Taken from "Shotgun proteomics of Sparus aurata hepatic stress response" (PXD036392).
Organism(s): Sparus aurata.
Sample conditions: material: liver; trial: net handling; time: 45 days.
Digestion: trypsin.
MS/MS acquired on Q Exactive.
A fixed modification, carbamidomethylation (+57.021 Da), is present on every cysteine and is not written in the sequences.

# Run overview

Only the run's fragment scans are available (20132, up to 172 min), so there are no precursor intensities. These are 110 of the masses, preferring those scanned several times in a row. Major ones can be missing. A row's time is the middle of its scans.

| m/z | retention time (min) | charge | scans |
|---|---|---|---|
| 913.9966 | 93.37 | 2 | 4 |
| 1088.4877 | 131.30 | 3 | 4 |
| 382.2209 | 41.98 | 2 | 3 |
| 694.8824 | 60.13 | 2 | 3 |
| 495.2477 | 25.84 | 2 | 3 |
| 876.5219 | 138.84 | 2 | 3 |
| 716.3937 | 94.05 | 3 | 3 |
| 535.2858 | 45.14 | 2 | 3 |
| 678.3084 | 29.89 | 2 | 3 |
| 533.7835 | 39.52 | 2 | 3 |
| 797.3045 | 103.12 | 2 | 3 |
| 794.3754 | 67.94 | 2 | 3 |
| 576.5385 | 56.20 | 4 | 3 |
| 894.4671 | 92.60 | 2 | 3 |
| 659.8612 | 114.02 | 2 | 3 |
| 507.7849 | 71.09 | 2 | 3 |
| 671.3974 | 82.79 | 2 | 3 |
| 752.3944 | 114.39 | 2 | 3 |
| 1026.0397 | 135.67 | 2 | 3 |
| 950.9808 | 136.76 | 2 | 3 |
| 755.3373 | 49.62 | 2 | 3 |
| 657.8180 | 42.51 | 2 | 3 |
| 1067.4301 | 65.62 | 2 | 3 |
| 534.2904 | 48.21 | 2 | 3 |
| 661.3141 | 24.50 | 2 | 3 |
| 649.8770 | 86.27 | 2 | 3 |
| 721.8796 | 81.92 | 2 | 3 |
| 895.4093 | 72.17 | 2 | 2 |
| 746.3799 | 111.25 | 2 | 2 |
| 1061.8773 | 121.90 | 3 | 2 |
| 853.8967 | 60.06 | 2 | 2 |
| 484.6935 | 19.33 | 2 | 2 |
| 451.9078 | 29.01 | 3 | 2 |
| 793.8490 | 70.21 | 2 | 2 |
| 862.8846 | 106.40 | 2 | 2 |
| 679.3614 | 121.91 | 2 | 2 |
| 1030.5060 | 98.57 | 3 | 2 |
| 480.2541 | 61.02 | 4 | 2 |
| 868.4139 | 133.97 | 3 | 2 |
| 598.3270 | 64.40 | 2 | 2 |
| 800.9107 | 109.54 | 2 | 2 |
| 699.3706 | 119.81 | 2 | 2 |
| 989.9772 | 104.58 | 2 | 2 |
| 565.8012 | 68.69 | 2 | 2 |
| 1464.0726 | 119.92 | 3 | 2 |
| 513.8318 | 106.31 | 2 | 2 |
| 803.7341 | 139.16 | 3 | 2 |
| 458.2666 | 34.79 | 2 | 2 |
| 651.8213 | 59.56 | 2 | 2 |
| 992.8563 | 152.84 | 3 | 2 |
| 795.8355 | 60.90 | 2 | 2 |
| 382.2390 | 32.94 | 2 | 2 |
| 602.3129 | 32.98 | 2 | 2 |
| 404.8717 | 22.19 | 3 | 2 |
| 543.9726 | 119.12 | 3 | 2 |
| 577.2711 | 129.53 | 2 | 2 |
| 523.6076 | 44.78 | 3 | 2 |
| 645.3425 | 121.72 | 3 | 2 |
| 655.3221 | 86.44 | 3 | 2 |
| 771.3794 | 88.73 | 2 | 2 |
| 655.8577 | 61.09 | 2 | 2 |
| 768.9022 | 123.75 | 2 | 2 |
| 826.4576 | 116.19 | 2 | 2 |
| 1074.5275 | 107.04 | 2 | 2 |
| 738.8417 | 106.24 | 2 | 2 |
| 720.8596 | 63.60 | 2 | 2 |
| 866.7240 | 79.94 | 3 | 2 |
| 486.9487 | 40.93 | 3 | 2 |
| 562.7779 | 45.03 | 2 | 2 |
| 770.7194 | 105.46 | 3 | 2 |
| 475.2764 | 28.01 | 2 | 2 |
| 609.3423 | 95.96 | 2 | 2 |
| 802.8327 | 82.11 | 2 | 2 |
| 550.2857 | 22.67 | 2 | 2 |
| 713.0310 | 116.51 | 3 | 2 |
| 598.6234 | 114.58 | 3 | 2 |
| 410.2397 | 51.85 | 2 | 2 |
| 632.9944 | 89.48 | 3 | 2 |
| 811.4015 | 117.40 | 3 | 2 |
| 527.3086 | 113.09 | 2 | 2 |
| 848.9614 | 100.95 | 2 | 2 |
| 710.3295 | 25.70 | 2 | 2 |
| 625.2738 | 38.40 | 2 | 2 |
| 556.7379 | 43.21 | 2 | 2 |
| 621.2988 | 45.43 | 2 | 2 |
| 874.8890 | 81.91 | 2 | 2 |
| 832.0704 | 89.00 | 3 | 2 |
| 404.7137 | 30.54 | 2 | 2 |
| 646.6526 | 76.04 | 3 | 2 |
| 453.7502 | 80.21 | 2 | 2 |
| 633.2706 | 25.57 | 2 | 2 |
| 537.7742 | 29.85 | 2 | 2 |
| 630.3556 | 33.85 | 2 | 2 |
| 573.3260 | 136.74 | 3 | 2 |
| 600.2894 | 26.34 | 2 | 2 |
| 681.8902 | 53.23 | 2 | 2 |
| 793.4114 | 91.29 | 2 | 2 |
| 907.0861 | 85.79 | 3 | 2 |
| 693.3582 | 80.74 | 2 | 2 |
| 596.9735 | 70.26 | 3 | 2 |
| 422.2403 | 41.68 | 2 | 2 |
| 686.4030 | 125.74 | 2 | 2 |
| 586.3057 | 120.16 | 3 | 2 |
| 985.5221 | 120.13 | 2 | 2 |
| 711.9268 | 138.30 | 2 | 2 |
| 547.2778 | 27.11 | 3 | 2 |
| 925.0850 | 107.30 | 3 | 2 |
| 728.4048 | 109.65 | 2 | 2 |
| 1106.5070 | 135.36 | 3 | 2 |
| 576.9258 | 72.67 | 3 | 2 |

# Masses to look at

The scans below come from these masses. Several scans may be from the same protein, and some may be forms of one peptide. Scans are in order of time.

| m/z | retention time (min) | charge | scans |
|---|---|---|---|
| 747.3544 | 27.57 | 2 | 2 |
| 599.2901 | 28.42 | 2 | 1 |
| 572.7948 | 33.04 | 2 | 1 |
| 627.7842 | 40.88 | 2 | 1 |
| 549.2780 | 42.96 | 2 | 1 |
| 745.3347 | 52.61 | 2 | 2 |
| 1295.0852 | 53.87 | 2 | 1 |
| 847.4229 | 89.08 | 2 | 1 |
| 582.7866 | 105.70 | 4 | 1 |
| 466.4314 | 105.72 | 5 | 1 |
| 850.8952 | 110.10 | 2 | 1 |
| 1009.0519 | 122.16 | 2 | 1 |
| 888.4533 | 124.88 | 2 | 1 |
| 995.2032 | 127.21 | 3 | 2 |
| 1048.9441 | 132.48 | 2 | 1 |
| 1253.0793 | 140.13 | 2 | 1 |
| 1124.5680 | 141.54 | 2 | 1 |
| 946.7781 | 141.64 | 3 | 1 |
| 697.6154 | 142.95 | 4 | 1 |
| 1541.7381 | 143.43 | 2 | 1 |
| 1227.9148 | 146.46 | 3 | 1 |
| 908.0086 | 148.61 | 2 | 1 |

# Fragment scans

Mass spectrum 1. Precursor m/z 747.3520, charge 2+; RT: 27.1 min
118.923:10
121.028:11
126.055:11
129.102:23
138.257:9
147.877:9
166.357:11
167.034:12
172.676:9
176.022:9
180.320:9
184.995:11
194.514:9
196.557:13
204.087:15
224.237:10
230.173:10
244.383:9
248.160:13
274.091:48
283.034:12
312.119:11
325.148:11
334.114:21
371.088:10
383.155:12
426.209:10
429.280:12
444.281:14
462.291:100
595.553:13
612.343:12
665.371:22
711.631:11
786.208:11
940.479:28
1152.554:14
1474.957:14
Assigned peaks:
ion	m/z
y1-H2O	129.10
y2	248.16
Peptide call: KTEAKEEEDEGTK, about even
Source protein: Ras association domain family member 5 (RASSF5, A0A671UKI7), if the peptide is right

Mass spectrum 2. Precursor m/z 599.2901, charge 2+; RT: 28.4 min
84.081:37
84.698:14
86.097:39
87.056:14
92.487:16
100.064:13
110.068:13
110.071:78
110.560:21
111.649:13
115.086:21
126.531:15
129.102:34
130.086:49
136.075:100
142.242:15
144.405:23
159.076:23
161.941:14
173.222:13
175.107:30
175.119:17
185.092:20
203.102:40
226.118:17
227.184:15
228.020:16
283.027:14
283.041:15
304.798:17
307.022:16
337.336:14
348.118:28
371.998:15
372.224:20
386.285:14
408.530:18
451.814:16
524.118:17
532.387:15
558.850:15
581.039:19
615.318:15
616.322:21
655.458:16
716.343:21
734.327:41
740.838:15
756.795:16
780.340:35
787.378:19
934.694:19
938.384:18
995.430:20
Assigned peaks: none made
Peptide call: unidentified

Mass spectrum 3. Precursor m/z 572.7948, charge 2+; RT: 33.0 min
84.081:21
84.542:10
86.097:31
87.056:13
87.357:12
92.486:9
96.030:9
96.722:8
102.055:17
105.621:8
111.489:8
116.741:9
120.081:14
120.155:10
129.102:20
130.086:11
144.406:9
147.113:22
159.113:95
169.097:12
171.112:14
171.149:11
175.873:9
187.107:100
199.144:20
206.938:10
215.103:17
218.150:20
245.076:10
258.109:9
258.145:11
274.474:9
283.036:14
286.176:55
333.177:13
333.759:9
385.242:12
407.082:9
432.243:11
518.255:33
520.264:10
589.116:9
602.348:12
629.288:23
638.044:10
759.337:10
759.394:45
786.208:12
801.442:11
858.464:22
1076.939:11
Assigned peaks:
ion	m/z
a2	187.11
y1	147.11
K-NH3 immonium	84.08
y2	218.15
y1-H2O	129.10
b2	215.10
E immonium	102.06
y3	333.18
y6	602.35
y4	432.24
y1-NH3	130.09
y8	801.44
Peptide call: VDEAQAVVDAK, almost certain
Source protein: Annexin (ANXA4, A0A671WJ10)

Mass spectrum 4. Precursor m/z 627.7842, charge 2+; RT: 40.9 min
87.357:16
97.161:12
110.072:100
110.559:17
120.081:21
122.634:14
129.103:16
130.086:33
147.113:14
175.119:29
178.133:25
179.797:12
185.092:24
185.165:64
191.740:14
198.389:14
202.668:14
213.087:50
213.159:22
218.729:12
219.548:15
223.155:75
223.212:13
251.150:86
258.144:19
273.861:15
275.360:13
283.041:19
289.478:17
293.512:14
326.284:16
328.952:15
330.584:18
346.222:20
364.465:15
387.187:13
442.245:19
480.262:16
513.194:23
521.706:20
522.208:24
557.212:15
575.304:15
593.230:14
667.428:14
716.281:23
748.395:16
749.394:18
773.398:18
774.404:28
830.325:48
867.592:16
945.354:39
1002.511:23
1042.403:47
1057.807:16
Assigned peaks:
ion	m/z
a2	185.17
y6	830.33
y8	1042.40
y7	945.35
y1	175.12
y8++ 13C	522.21
y5	716.28
y8-NH3++	513.19
b2	213.16
y8++	521.71
Peptide call: IVPDNSMYCR, almost certain
Source protein: Nucleolar protein 56 (NOP56, A0A671U415)

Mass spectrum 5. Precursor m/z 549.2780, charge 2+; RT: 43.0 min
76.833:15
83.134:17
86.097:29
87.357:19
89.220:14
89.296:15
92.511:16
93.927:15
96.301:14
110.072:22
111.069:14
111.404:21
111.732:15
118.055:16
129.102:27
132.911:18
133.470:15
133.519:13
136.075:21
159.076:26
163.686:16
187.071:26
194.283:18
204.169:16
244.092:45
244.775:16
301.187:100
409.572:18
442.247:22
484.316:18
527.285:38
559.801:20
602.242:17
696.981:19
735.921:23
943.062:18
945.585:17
Assigned peaks:
ion	m/z
y3	301.19
b3	244.09
y5	527.29
y1-H2O	129.10
a2	159.08
b2	187.07
Peptide call: DAGVEVPEPGK, highly likely
Source protein: Endoplasmic reticulum transmembrane protein (BCAP31, A0A671THR7)

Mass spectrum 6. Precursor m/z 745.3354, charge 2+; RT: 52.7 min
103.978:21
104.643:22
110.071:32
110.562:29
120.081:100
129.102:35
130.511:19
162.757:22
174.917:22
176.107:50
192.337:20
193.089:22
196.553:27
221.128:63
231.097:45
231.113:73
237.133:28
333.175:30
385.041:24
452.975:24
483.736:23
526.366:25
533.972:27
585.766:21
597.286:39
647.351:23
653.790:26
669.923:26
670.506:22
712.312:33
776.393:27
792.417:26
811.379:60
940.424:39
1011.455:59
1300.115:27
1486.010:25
Assigned peaks:
ion	m/z
F immonium	120.08
b2-H2O	231.11
a2	221.13
y7	811.38
y9	1011.46
internal TE	231.10
y5	597.29
y8	940.42
y1-H2O	129.10
y6	712.31
y3	333.18
Peptide call: FTTEAEVDYTADK, almost certain
Source protein: Cysteine desulfurase (NFS1, A0A671Y3N0)

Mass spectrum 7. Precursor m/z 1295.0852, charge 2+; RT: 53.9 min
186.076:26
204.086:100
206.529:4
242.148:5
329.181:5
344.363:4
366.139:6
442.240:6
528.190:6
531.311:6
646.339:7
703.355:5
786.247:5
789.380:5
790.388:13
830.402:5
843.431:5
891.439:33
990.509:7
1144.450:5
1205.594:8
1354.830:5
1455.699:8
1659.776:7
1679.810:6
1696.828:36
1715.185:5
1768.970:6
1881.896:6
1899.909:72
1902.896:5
Assigned peaks:
ion	m/z
HexNAc	204.09
Y1	1899.91
Y0	1696.83
y9	891.44
HexNAc-H2O	186.08
y8	790.39
y14	1455.70
y12	1205.59
y10	990.51
y6	646.34
y5	531.31
HexHexNAc	366.14
Hex2HexNAc	528.19
b3	329.18
y7	703.36
b7-NH3	789.38
b2	242.15
Peptide call: IQSYTN[Glycan:HexNAc2Hex3]VTSGDAEALK, highly likely
Source protein: Si:dkey-267n13.1 (zgc:110239, A0A671UJQ7)

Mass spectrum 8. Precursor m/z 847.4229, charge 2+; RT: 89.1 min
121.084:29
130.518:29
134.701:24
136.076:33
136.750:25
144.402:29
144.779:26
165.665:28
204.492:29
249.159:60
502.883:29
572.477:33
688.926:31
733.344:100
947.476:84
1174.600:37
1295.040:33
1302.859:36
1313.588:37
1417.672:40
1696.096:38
Assigned peaks:
ion	m/z
y7	733.34
y9	947.48
a2	249.16
y13	1417.67
y11	1174.60
Y immonium	136.08
Peptide call: YINENLTIGTDDLGR, highly likely
Source protein: T-complex protein 1 subunit alpha (TCP1, A0A671UZ95)

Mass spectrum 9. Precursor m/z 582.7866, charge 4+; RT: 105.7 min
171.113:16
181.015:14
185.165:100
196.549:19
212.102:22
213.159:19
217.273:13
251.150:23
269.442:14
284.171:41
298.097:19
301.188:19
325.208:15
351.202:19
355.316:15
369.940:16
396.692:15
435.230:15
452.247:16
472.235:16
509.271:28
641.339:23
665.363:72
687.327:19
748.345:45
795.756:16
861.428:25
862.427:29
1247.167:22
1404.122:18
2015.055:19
Assigned peaks:
ion	m/z
a2	185.17
y6	748.35
y2	284.17
y7	861.43
b2	213.16
y4	472.24
Peptide call: IVATGVCHTDLYHLFEGMHK, highly likely
Source protein: Alcohol dehydrogenase 1 (LOC115566466, A0A671WN04)

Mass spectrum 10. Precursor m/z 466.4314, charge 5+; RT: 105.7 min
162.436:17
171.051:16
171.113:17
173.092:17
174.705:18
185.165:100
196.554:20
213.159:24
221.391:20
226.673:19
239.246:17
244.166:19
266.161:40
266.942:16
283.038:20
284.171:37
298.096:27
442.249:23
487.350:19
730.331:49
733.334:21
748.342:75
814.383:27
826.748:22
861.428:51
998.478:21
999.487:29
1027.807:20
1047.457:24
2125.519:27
The same neutral mass as scan 9, in a different charge state and at about the same time. The peaks in common include scan 9's b2, y2, y6 and y7.
Assigned peaks:
ion	m/z
a2	185.17
y6	748.34
y7	861.43
y6-H2O	730.33
y2-H2O	266.16
y2	284.17
internal CH	298.10
y13++	814.38
b2	213.16
y8	998.48
internal VA	171.11
internal AT	173.09
Peptide call: IVATGVCHTDLYHLFEGMHK, highly likely
Source protein: Alcohol dehydrogenase 1 (LOC115566466, A0A671WN04)

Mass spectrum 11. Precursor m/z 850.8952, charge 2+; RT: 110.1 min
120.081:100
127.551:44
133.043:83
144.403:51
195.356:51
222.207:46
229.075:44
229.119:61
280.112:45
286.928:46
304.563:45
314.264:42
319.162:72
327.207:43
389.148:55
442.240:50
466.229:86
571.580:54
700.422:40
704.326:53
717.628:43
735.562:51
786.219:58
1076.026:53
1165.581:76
Assigned peaks:
ion	m/z
F immonium	120.08
y4	466.23
C(cam) immonium	133.04
y11	1165.58
y3	319.16
b2	229.12
b3	389.15
Peptide call: IDCFSEVPTSVFGDK, highly likely
Source protein: Nucleolar protein 56 (NOP56, A0A671U415)

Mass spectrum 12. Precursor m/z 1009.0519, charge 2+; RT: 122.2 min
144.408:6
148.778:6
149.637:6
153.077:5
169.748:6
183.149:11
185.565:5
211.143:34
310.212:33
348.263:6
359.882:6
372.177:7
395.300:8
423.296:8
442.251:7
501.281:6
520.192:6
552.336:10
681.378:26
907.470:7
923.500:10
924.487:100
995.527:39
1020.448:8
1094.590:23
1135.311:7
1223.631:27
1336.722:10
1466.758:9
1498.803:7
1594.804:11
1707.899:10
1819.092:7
Assigned peaks:
ion	m/z
y8	924.49
y9	995.53
b2	211.14
b3	310.21
y11	1223.63
b6	681.38
y10	1094.59
a2	183.15
y14	1594.80
y12	1336.72
b8	923.50
b5	552.34
y15	1707.90
b4	423.30
a4	395.30
y8-NH3	907.47
internal IEE	372.18
Peptide call: PLVIEEIEVAPPQANELR, almost certain
Source protein: Alcohol dehydrogenase 1 (LOC115566466, A0A671WN04)

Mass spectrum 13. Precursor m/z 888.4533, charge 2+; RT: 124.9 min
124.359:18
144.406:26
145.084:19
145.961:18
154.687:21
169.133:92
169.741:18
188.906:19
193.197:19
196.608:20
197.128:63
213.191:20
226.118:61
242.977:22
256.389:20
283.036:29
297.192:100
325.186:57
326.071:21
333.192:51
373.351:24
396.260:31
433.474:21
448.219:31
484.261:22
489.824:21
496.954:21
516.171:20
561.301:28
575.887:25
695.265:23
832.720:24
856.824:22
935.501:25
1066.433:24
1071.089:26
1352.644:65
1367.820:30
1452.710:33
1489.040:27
Assigned peaks:
ion	m/z
a4	297.19
y11	1352.64
b3	226.12
b4	325.19
y2	333.19
y3	448.22
y4	561.30
y7	935.50
Peptide call: AGPVVTDNSNFILDWK, highly likely
Source protein: Ribose-5-phosphate isomerase (RPIA, A0A671Y390)

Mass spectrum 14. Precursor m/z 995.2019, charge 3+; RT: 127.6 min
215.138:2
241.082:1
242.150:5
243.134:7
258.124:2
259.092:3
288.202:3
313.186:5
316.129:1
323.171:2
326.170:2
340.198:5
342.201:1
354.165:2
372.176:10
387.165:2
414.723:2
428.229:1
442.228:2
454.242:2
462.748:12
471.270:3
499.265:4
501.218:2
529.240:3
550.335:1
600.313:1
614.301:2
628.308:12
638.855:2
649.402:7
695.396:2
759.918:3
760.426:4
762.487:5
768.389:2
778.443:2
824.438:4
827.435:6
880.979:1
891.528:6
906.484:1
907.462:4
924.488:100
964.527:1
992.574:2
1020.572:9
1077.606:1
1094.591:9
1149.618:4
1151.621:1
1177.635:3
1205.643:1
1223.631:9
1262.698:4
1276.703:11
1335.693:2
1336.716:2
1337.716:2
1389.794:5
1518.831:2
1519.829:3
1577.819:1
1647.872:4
Relative to scan 12, the neutral mass is about 966.49 Da heavier. Recurring here: that scan's y8, y10, y11 and y12. Moved by the same mass: that scan's b2 to 1177.64 (b11 here), b3 to 1276.70 (b12 here), b4 to 1389.79 (b13 here), b5 to 1518.83 (b14 here), b6 to 1647.87 (b15 here).
Assigned peaks:
ion	m/z
y8	924.49
b6	628.31
y8++	462.75
b12	1276.70
internal IEE	372.18
y10	1094.59
y11	1223.63
internal PNKPLV	649.40
internal IE	243.13
y7	827.44
b13	1389.79
b3	242.15
b4	313.19
internal PNK	340.20
b14++ 13C	760.43
b5	499.27
b15	1647.87
y8-NH3	907.46
b15++	824.44
y2	288.20
b14++	759.92
b11	1177.64
a5	471.27
internal EE	259.09
b14 13C	1519.83
internal IE-CO	215.14
b12++	638.86
b14	1518.83
internal IEE-H2O	354.17
y12 13C	1337.72
y12	1336.72
internal EEIE	501.22
b13++	695.40
internal AWE	387.17
internal AW	258.12
internal PPQ	323.17
internal EE-H2O	241.08
internal PNKPL	550.34
internal VIE	342.20
internal WE	316.13
y8-H2O	906.48
a6	600.31
b16++	880.98
internal AVAW	428.23
Peptide call: AAVAWEPNKPLVIEEIEVAPPQANELR, almost certain
Source protein: Alcohol dehydrogenase 1 (LOC115566466, A0A671WN04)

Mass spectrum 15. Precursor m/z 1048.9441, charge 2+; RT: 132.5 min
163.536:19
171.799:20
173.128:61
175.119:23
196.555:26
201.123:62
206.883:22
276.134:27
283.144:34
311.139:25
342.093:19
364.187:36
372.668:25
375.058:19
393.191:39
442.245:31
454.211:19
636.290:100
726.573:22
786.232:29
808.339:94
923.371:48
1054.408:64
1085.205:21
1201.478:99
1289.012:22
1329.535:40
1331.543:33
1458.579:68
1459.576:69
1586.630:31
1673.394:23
Assigned peaks: none made
Peptide call: no peptide assigned

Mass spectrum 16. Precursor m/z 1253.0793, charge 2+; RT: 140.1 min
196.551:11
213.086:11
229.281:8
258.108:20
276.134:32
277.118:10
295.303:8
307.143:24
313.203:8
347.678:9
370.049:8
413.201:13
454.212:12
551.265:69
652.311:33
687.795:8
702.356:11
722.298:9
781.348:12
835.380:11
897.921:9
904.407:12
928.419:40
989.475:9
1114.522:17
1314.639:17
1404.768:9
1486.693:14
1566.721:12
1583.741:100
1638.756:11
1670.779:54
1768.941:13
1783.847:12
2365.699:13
Assigned peaks:
ion	m/z
y14	1583.74
y4	551.27
y15	1670.78
y7	928.42
y5	652.31
b2	276.13
y2	307.14
internal QE	258.11
y11	1314.64
y9	1114.52
y13	1486.69
y3	454.21
y14-NH3	1566.72
y16	1783.85
b8-H2O	904.41
y6	781.35
b7	835.38
internal FE	277.12
b6	722.30
Peptide call: FQESETLSPGDSLSVFETPFCK, almost certain
Source protein: omega-amidase (NIT2, A0A671VY50)

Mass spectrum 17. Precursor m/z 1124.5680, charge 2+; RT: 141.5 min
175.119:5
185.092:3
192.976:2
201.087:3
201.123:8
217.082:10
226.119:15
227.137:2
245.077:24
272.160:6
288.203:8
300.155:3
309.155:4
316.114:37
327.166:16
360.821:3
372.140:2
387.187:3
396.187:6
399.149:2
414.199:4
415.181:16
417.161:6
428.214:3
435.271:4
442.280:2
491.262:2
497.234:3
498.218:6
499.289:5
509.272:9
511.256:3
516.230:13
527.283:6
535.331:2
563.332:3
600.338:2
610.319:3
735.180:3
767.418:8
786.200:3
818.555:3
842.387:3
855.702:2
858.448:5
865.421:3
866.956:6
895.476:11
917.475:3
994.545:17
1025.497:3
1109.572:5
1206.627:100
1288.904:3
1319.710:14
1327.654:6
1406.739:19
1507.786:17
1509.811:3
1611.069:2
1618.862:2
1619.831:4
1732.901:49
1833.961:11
Assigned peaks:
ion	m/z
y10	1206.63
y15	1732.90
b3	316.11
b2	245.08
y12	1406.74
y13	1507.79
y8	994.55
internal TPQ	327.17
b4	415.18
internal PQ	226.12
y11	1319.71
b5	516.23
y16	1833.96
y7	895.48
a2	217.08
y2	288.20
internal VT	201.12
y6	767.42
y15++	866.96
b5-H2O	498.22
internal PQTSL	527.28
internal AVT	272.16
y9	1109.57
y1	175.12
y15-NH3++	858.45
internal TPQ-H2O	309.16
internal PQTS	414.20
y3	435.27
a4	387.19
internal TPQT	428.21
internal EAV	300.16
b8	842.39
internal EA	201.09
y16++	917.48
internal PDVQG	497.23
y4	563.33
Peptide call: DEAVTPQTSLPDVQGFQFLR, almost certain
Source protein: Si:dkey-267n13.1 (zgc:110239, A0A671UJQ7)

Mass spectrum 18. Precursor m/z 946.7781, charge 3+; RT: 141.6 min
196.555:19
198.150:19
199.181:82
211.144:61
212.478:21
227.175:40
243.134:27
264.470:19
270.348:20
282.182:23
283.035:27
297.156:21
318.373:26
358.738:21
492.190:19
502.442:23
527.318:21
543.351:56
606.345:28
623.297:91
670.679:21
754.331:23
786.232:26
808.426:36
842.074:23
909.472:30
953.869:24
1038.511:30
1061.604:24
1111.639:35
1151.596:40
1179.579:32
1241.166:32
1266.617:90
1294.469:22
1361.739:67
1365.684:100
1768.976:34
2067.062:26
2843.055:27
Assigned peaks:
ion	m/z
y13	1361.74
y11	1151.60
y8	808.43
y9	909.47
y10	1038.51
y6	606.35
Peptide call: IAETMTCDPNNTEPLIETAMTTLGSK, about even
Source protein: T-complex protein 1 subunit epsilon (CCT5, A0A671XH78), if the peptide is right
Probably co-isolated: VLNSIVSSLENIPYGMR (2+), giving b5 527.32, y5 623.30, y10 1179.58, y11 1266.62, y12 1365.68

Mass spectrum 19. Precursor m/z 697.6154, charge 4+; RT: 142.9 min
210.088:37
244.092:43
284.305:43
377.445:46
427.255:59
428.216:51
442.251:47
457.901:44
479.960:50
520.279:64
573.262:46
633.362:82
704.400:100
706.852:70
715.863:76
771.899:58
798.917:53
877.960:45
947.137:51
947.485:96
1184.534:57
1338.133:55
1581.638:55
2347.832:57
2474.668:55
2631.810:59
Assigned peaks:
ion	m/z
y6	704.40
y8	947.49
y5	633.36
b12-NH3++	706.85
y4	520.28
internal AIEL	427.26
b13++	771.90
internal NEAI	428.22
Peptide call: VKLDEFITHNMTLAQVNEAIELMK, about even
Source protein: Alcohol dehydrogenase 1 (LOC115566466, A0A671WN04), if the peptide is right

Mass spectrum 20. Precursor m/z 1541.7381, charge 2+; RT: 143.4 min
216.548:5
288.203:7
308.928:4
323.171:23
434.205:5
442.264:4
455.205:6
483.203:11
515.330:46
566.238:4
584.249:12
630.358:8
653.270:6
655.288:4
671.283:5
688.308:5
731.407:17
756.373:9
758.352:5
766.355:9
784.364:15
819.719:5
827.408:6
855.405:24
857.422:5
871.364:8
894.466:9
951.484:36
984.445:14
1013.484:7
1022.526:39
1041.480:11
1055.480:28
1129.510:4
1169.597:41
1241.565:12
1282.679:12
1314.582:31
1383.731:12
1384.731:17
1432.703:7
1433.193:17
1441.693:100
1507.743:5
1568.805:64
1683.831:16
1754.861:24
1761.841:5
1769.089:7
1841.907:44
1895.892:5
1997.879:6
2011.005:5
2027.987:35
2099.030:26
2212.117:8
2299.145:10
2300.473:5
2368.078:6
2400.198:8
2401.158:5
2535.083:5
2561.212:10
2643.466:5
Assigned peaks:
ion	m/z
y26++	1441.69
y14	1568.81
y4	515.33
y17	1841.91
y10	1169.60
y9	1022.53
y8	951.48
y18	2027.99
b10	1055.48
y19	2099.03
y16	1754.86
internal PPQ	323.17
y26-NH3++	1433.19
y6	731.41
y12 13C	1384.73
y15	1683.83
b9	984.45
y12	1383.73
internal PPQCT	584.25
y11	1282.68
b11	1241.57
internal PPQC	483.20
y21	2299.15
y7	894.47
y22	2400.20
b8	871.36
y5	630.36
y20	2212.12
y26-H2O++	1432.70
y2	288.20
internal PPQCTS	671.28
Peptide call: AEPPQCTSLAWSADGQTLFAGYTDNLIR, almost certain
Source protein: Small ribosomal subunit protein RACK1 (RACK1, A0A671VDH3)

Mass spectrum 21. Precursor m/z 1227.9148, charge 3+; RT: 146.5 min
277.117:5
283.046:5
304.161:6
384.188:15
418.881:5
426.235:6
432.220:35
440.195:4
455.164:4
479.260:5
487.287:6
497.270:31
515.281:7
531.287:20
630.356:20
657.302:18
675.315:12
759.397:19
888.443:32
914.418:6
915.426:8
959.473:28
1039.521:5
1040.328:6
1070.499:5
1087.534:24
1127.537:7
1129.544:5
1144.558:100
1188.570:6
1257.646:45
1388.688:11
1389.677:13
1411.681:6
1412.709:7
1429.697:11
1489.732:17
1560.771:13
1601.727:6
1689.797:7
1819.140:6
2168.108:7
Assigned peaks:
ion	m/z
y10	1144.56
y11	1257.65
y3	432.22
y7	888.44
b6-H2O	497.27
y8	959.47
y9	1087.53
y4	531.29
y5	630.36
y6	759.40
b7-H2O	657.30
y13	1489.73
b5-H2O	384.19
y14	1560.77
b7	675.32
y12	1388.69
b14	1429.70
y10-NH3	1127.54
b6	515.28
y15	1689.80
y2	304.16
b14-H2O	1411.68
a6	487.29
y9-NH3	1070.50
internal FE	277.12
Peptide call: ATGATICPSLTNLEGEETFEATMLGQAEEVVQER, almost certain
Source protein: T-complex protein 1 subunit alpha (TCP1, A0A671UZ95)

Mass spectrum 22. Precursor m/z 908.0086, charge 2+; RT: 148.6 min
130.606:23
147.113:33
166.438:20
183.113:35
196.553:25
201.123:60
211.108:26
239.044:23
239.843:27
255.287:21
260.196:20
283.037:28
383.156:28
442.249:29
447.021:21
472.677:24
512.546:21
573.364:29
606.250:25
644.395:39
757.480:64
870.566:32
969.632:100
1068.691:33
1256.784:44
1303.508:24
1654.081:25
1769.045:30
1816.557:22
Assigned peaks:
ion	m/z
y9	969.63
y7	757.48
a2	201.12
y12	1256.78
y6	644.40
y1	147.11
y10	1068.69
y8	870.57
y5	573.36
b4-H2O	383.16
b2-H2O	211.11
y2	260.20
Peptide call: EVGDGTTSVVILAAELLK, almost certain
Source protein: T-complex protein 1 subunit alpha (TCP1, A0A671UZ95)

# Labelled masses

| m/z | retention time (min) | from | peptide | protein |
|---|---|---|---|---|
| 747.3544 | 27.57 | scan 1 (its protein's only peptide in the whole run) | KTEAKEEEDEGTK (uncertain) | RASSF5, if the peptide is right (rests on one peptide) |
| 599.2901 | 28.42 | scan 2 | unknown | - |
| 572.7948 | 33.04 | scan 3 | VDEAQAVVDAK | ANXA4 |
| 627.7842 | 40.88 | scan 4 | IVPDNSMYCR | NOP56 |
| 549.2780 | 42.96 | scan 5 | DAGVEVPEPGK | BCAP31 |
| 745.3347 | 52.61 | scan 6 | FTTEAEVDYTADK | NFS1 |
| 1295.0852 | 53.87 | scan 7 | IQSYTN[Glycan:HexNAc2Hex3]VTSGDAEALK | Si:dkey-267n13.1 (A0A671UJQ7) |
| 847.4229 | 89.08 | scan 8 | YINENLTIGTDDLGR | TCP1 |
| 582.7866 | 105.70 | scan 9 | IVATGVCHTDLYHLFEGMHK | Alcohol dehydrogenase 1 (A0A671WN04) |
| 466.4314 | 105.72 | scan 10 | IVATGVCHTDLYHLFEGMHK | Alcohol dehydrogenase 1 (A0A671WN04) |
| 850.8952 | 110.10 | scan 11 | IDCFSEVPTSVFGDK | NOP56 |
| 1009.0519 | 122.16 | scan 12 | PLVIEEIEVAPPQANELR | Alcohol dehydrogenase 1 (A0A671WN04) |
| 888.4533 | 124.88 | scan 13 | AGPVVTDNSNFILDWK | RPIA |
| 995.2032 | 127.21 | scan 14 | AAVAWEPNKPLVIEEIEVAPPQANELR | Alcohol dehydrogenase 1 (A0A671WN04) |
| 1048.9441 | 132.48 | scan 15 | unknown | - |
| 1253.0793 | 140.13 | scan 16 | FQESETLSPGDSLSVFETPFCK | NIT2 |
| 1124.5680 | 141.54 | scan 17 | DEAVTPQTSLPDVQGFQFLR | Si:dkey-267n13.1 (A0A671UJQ7) |
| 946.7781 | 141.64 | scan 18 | IAETMTCDPNNTEPLIETAMTTLGSK (uncertain) | CCT5, if the peptide is right |
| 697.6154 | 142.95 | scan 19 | VKLDEFITHNMTLAQVNEAIELMK (uncertain) | Alcohol dehydrogenase 1 (A0A671WN04), if the peptide is right |
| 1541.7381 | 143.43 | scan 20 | AEPPQCTSLAWSADGQTLFAGYTDNLIR | RACK1 |
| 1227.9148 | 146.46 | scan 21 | ATGATICPSLTNLEGEETFEATMLGQAEEVVQER | TCP1 |
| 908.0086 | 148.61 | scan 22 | EVGDGTTSVVILAAELLK | TCP1 |

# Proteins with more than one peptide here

- Scans 4 and 11: 2 peptides of Nucleolar protein 56 (NOP56, A0A671U415). These scans cover residues 204-213 and 383-397 of its 551 residues.
- Scans 7 and 17: 2 peptides of Si:dkey-267n13.1 (zgc:110239, A0A671UJQ7). These scans cover residues 110-129 and 443-458 of its 553 residues.
- Scans 8, 21 and 22: 3 peptides of T-complex protein 1 subunit alpha (TCP1, A0A671UZ95). These scans cover residues 88-105, 134-148 and 325-358 of its 558 residues.
- Scans 9, 10, 12 and 14: 3 peptides of Alcohol dehydrogenase 1 (LOC115566466, A0A671WN04). These scans cover residues 12-38 and 41-60 of its 398 residues. Scan 19 may belong here too.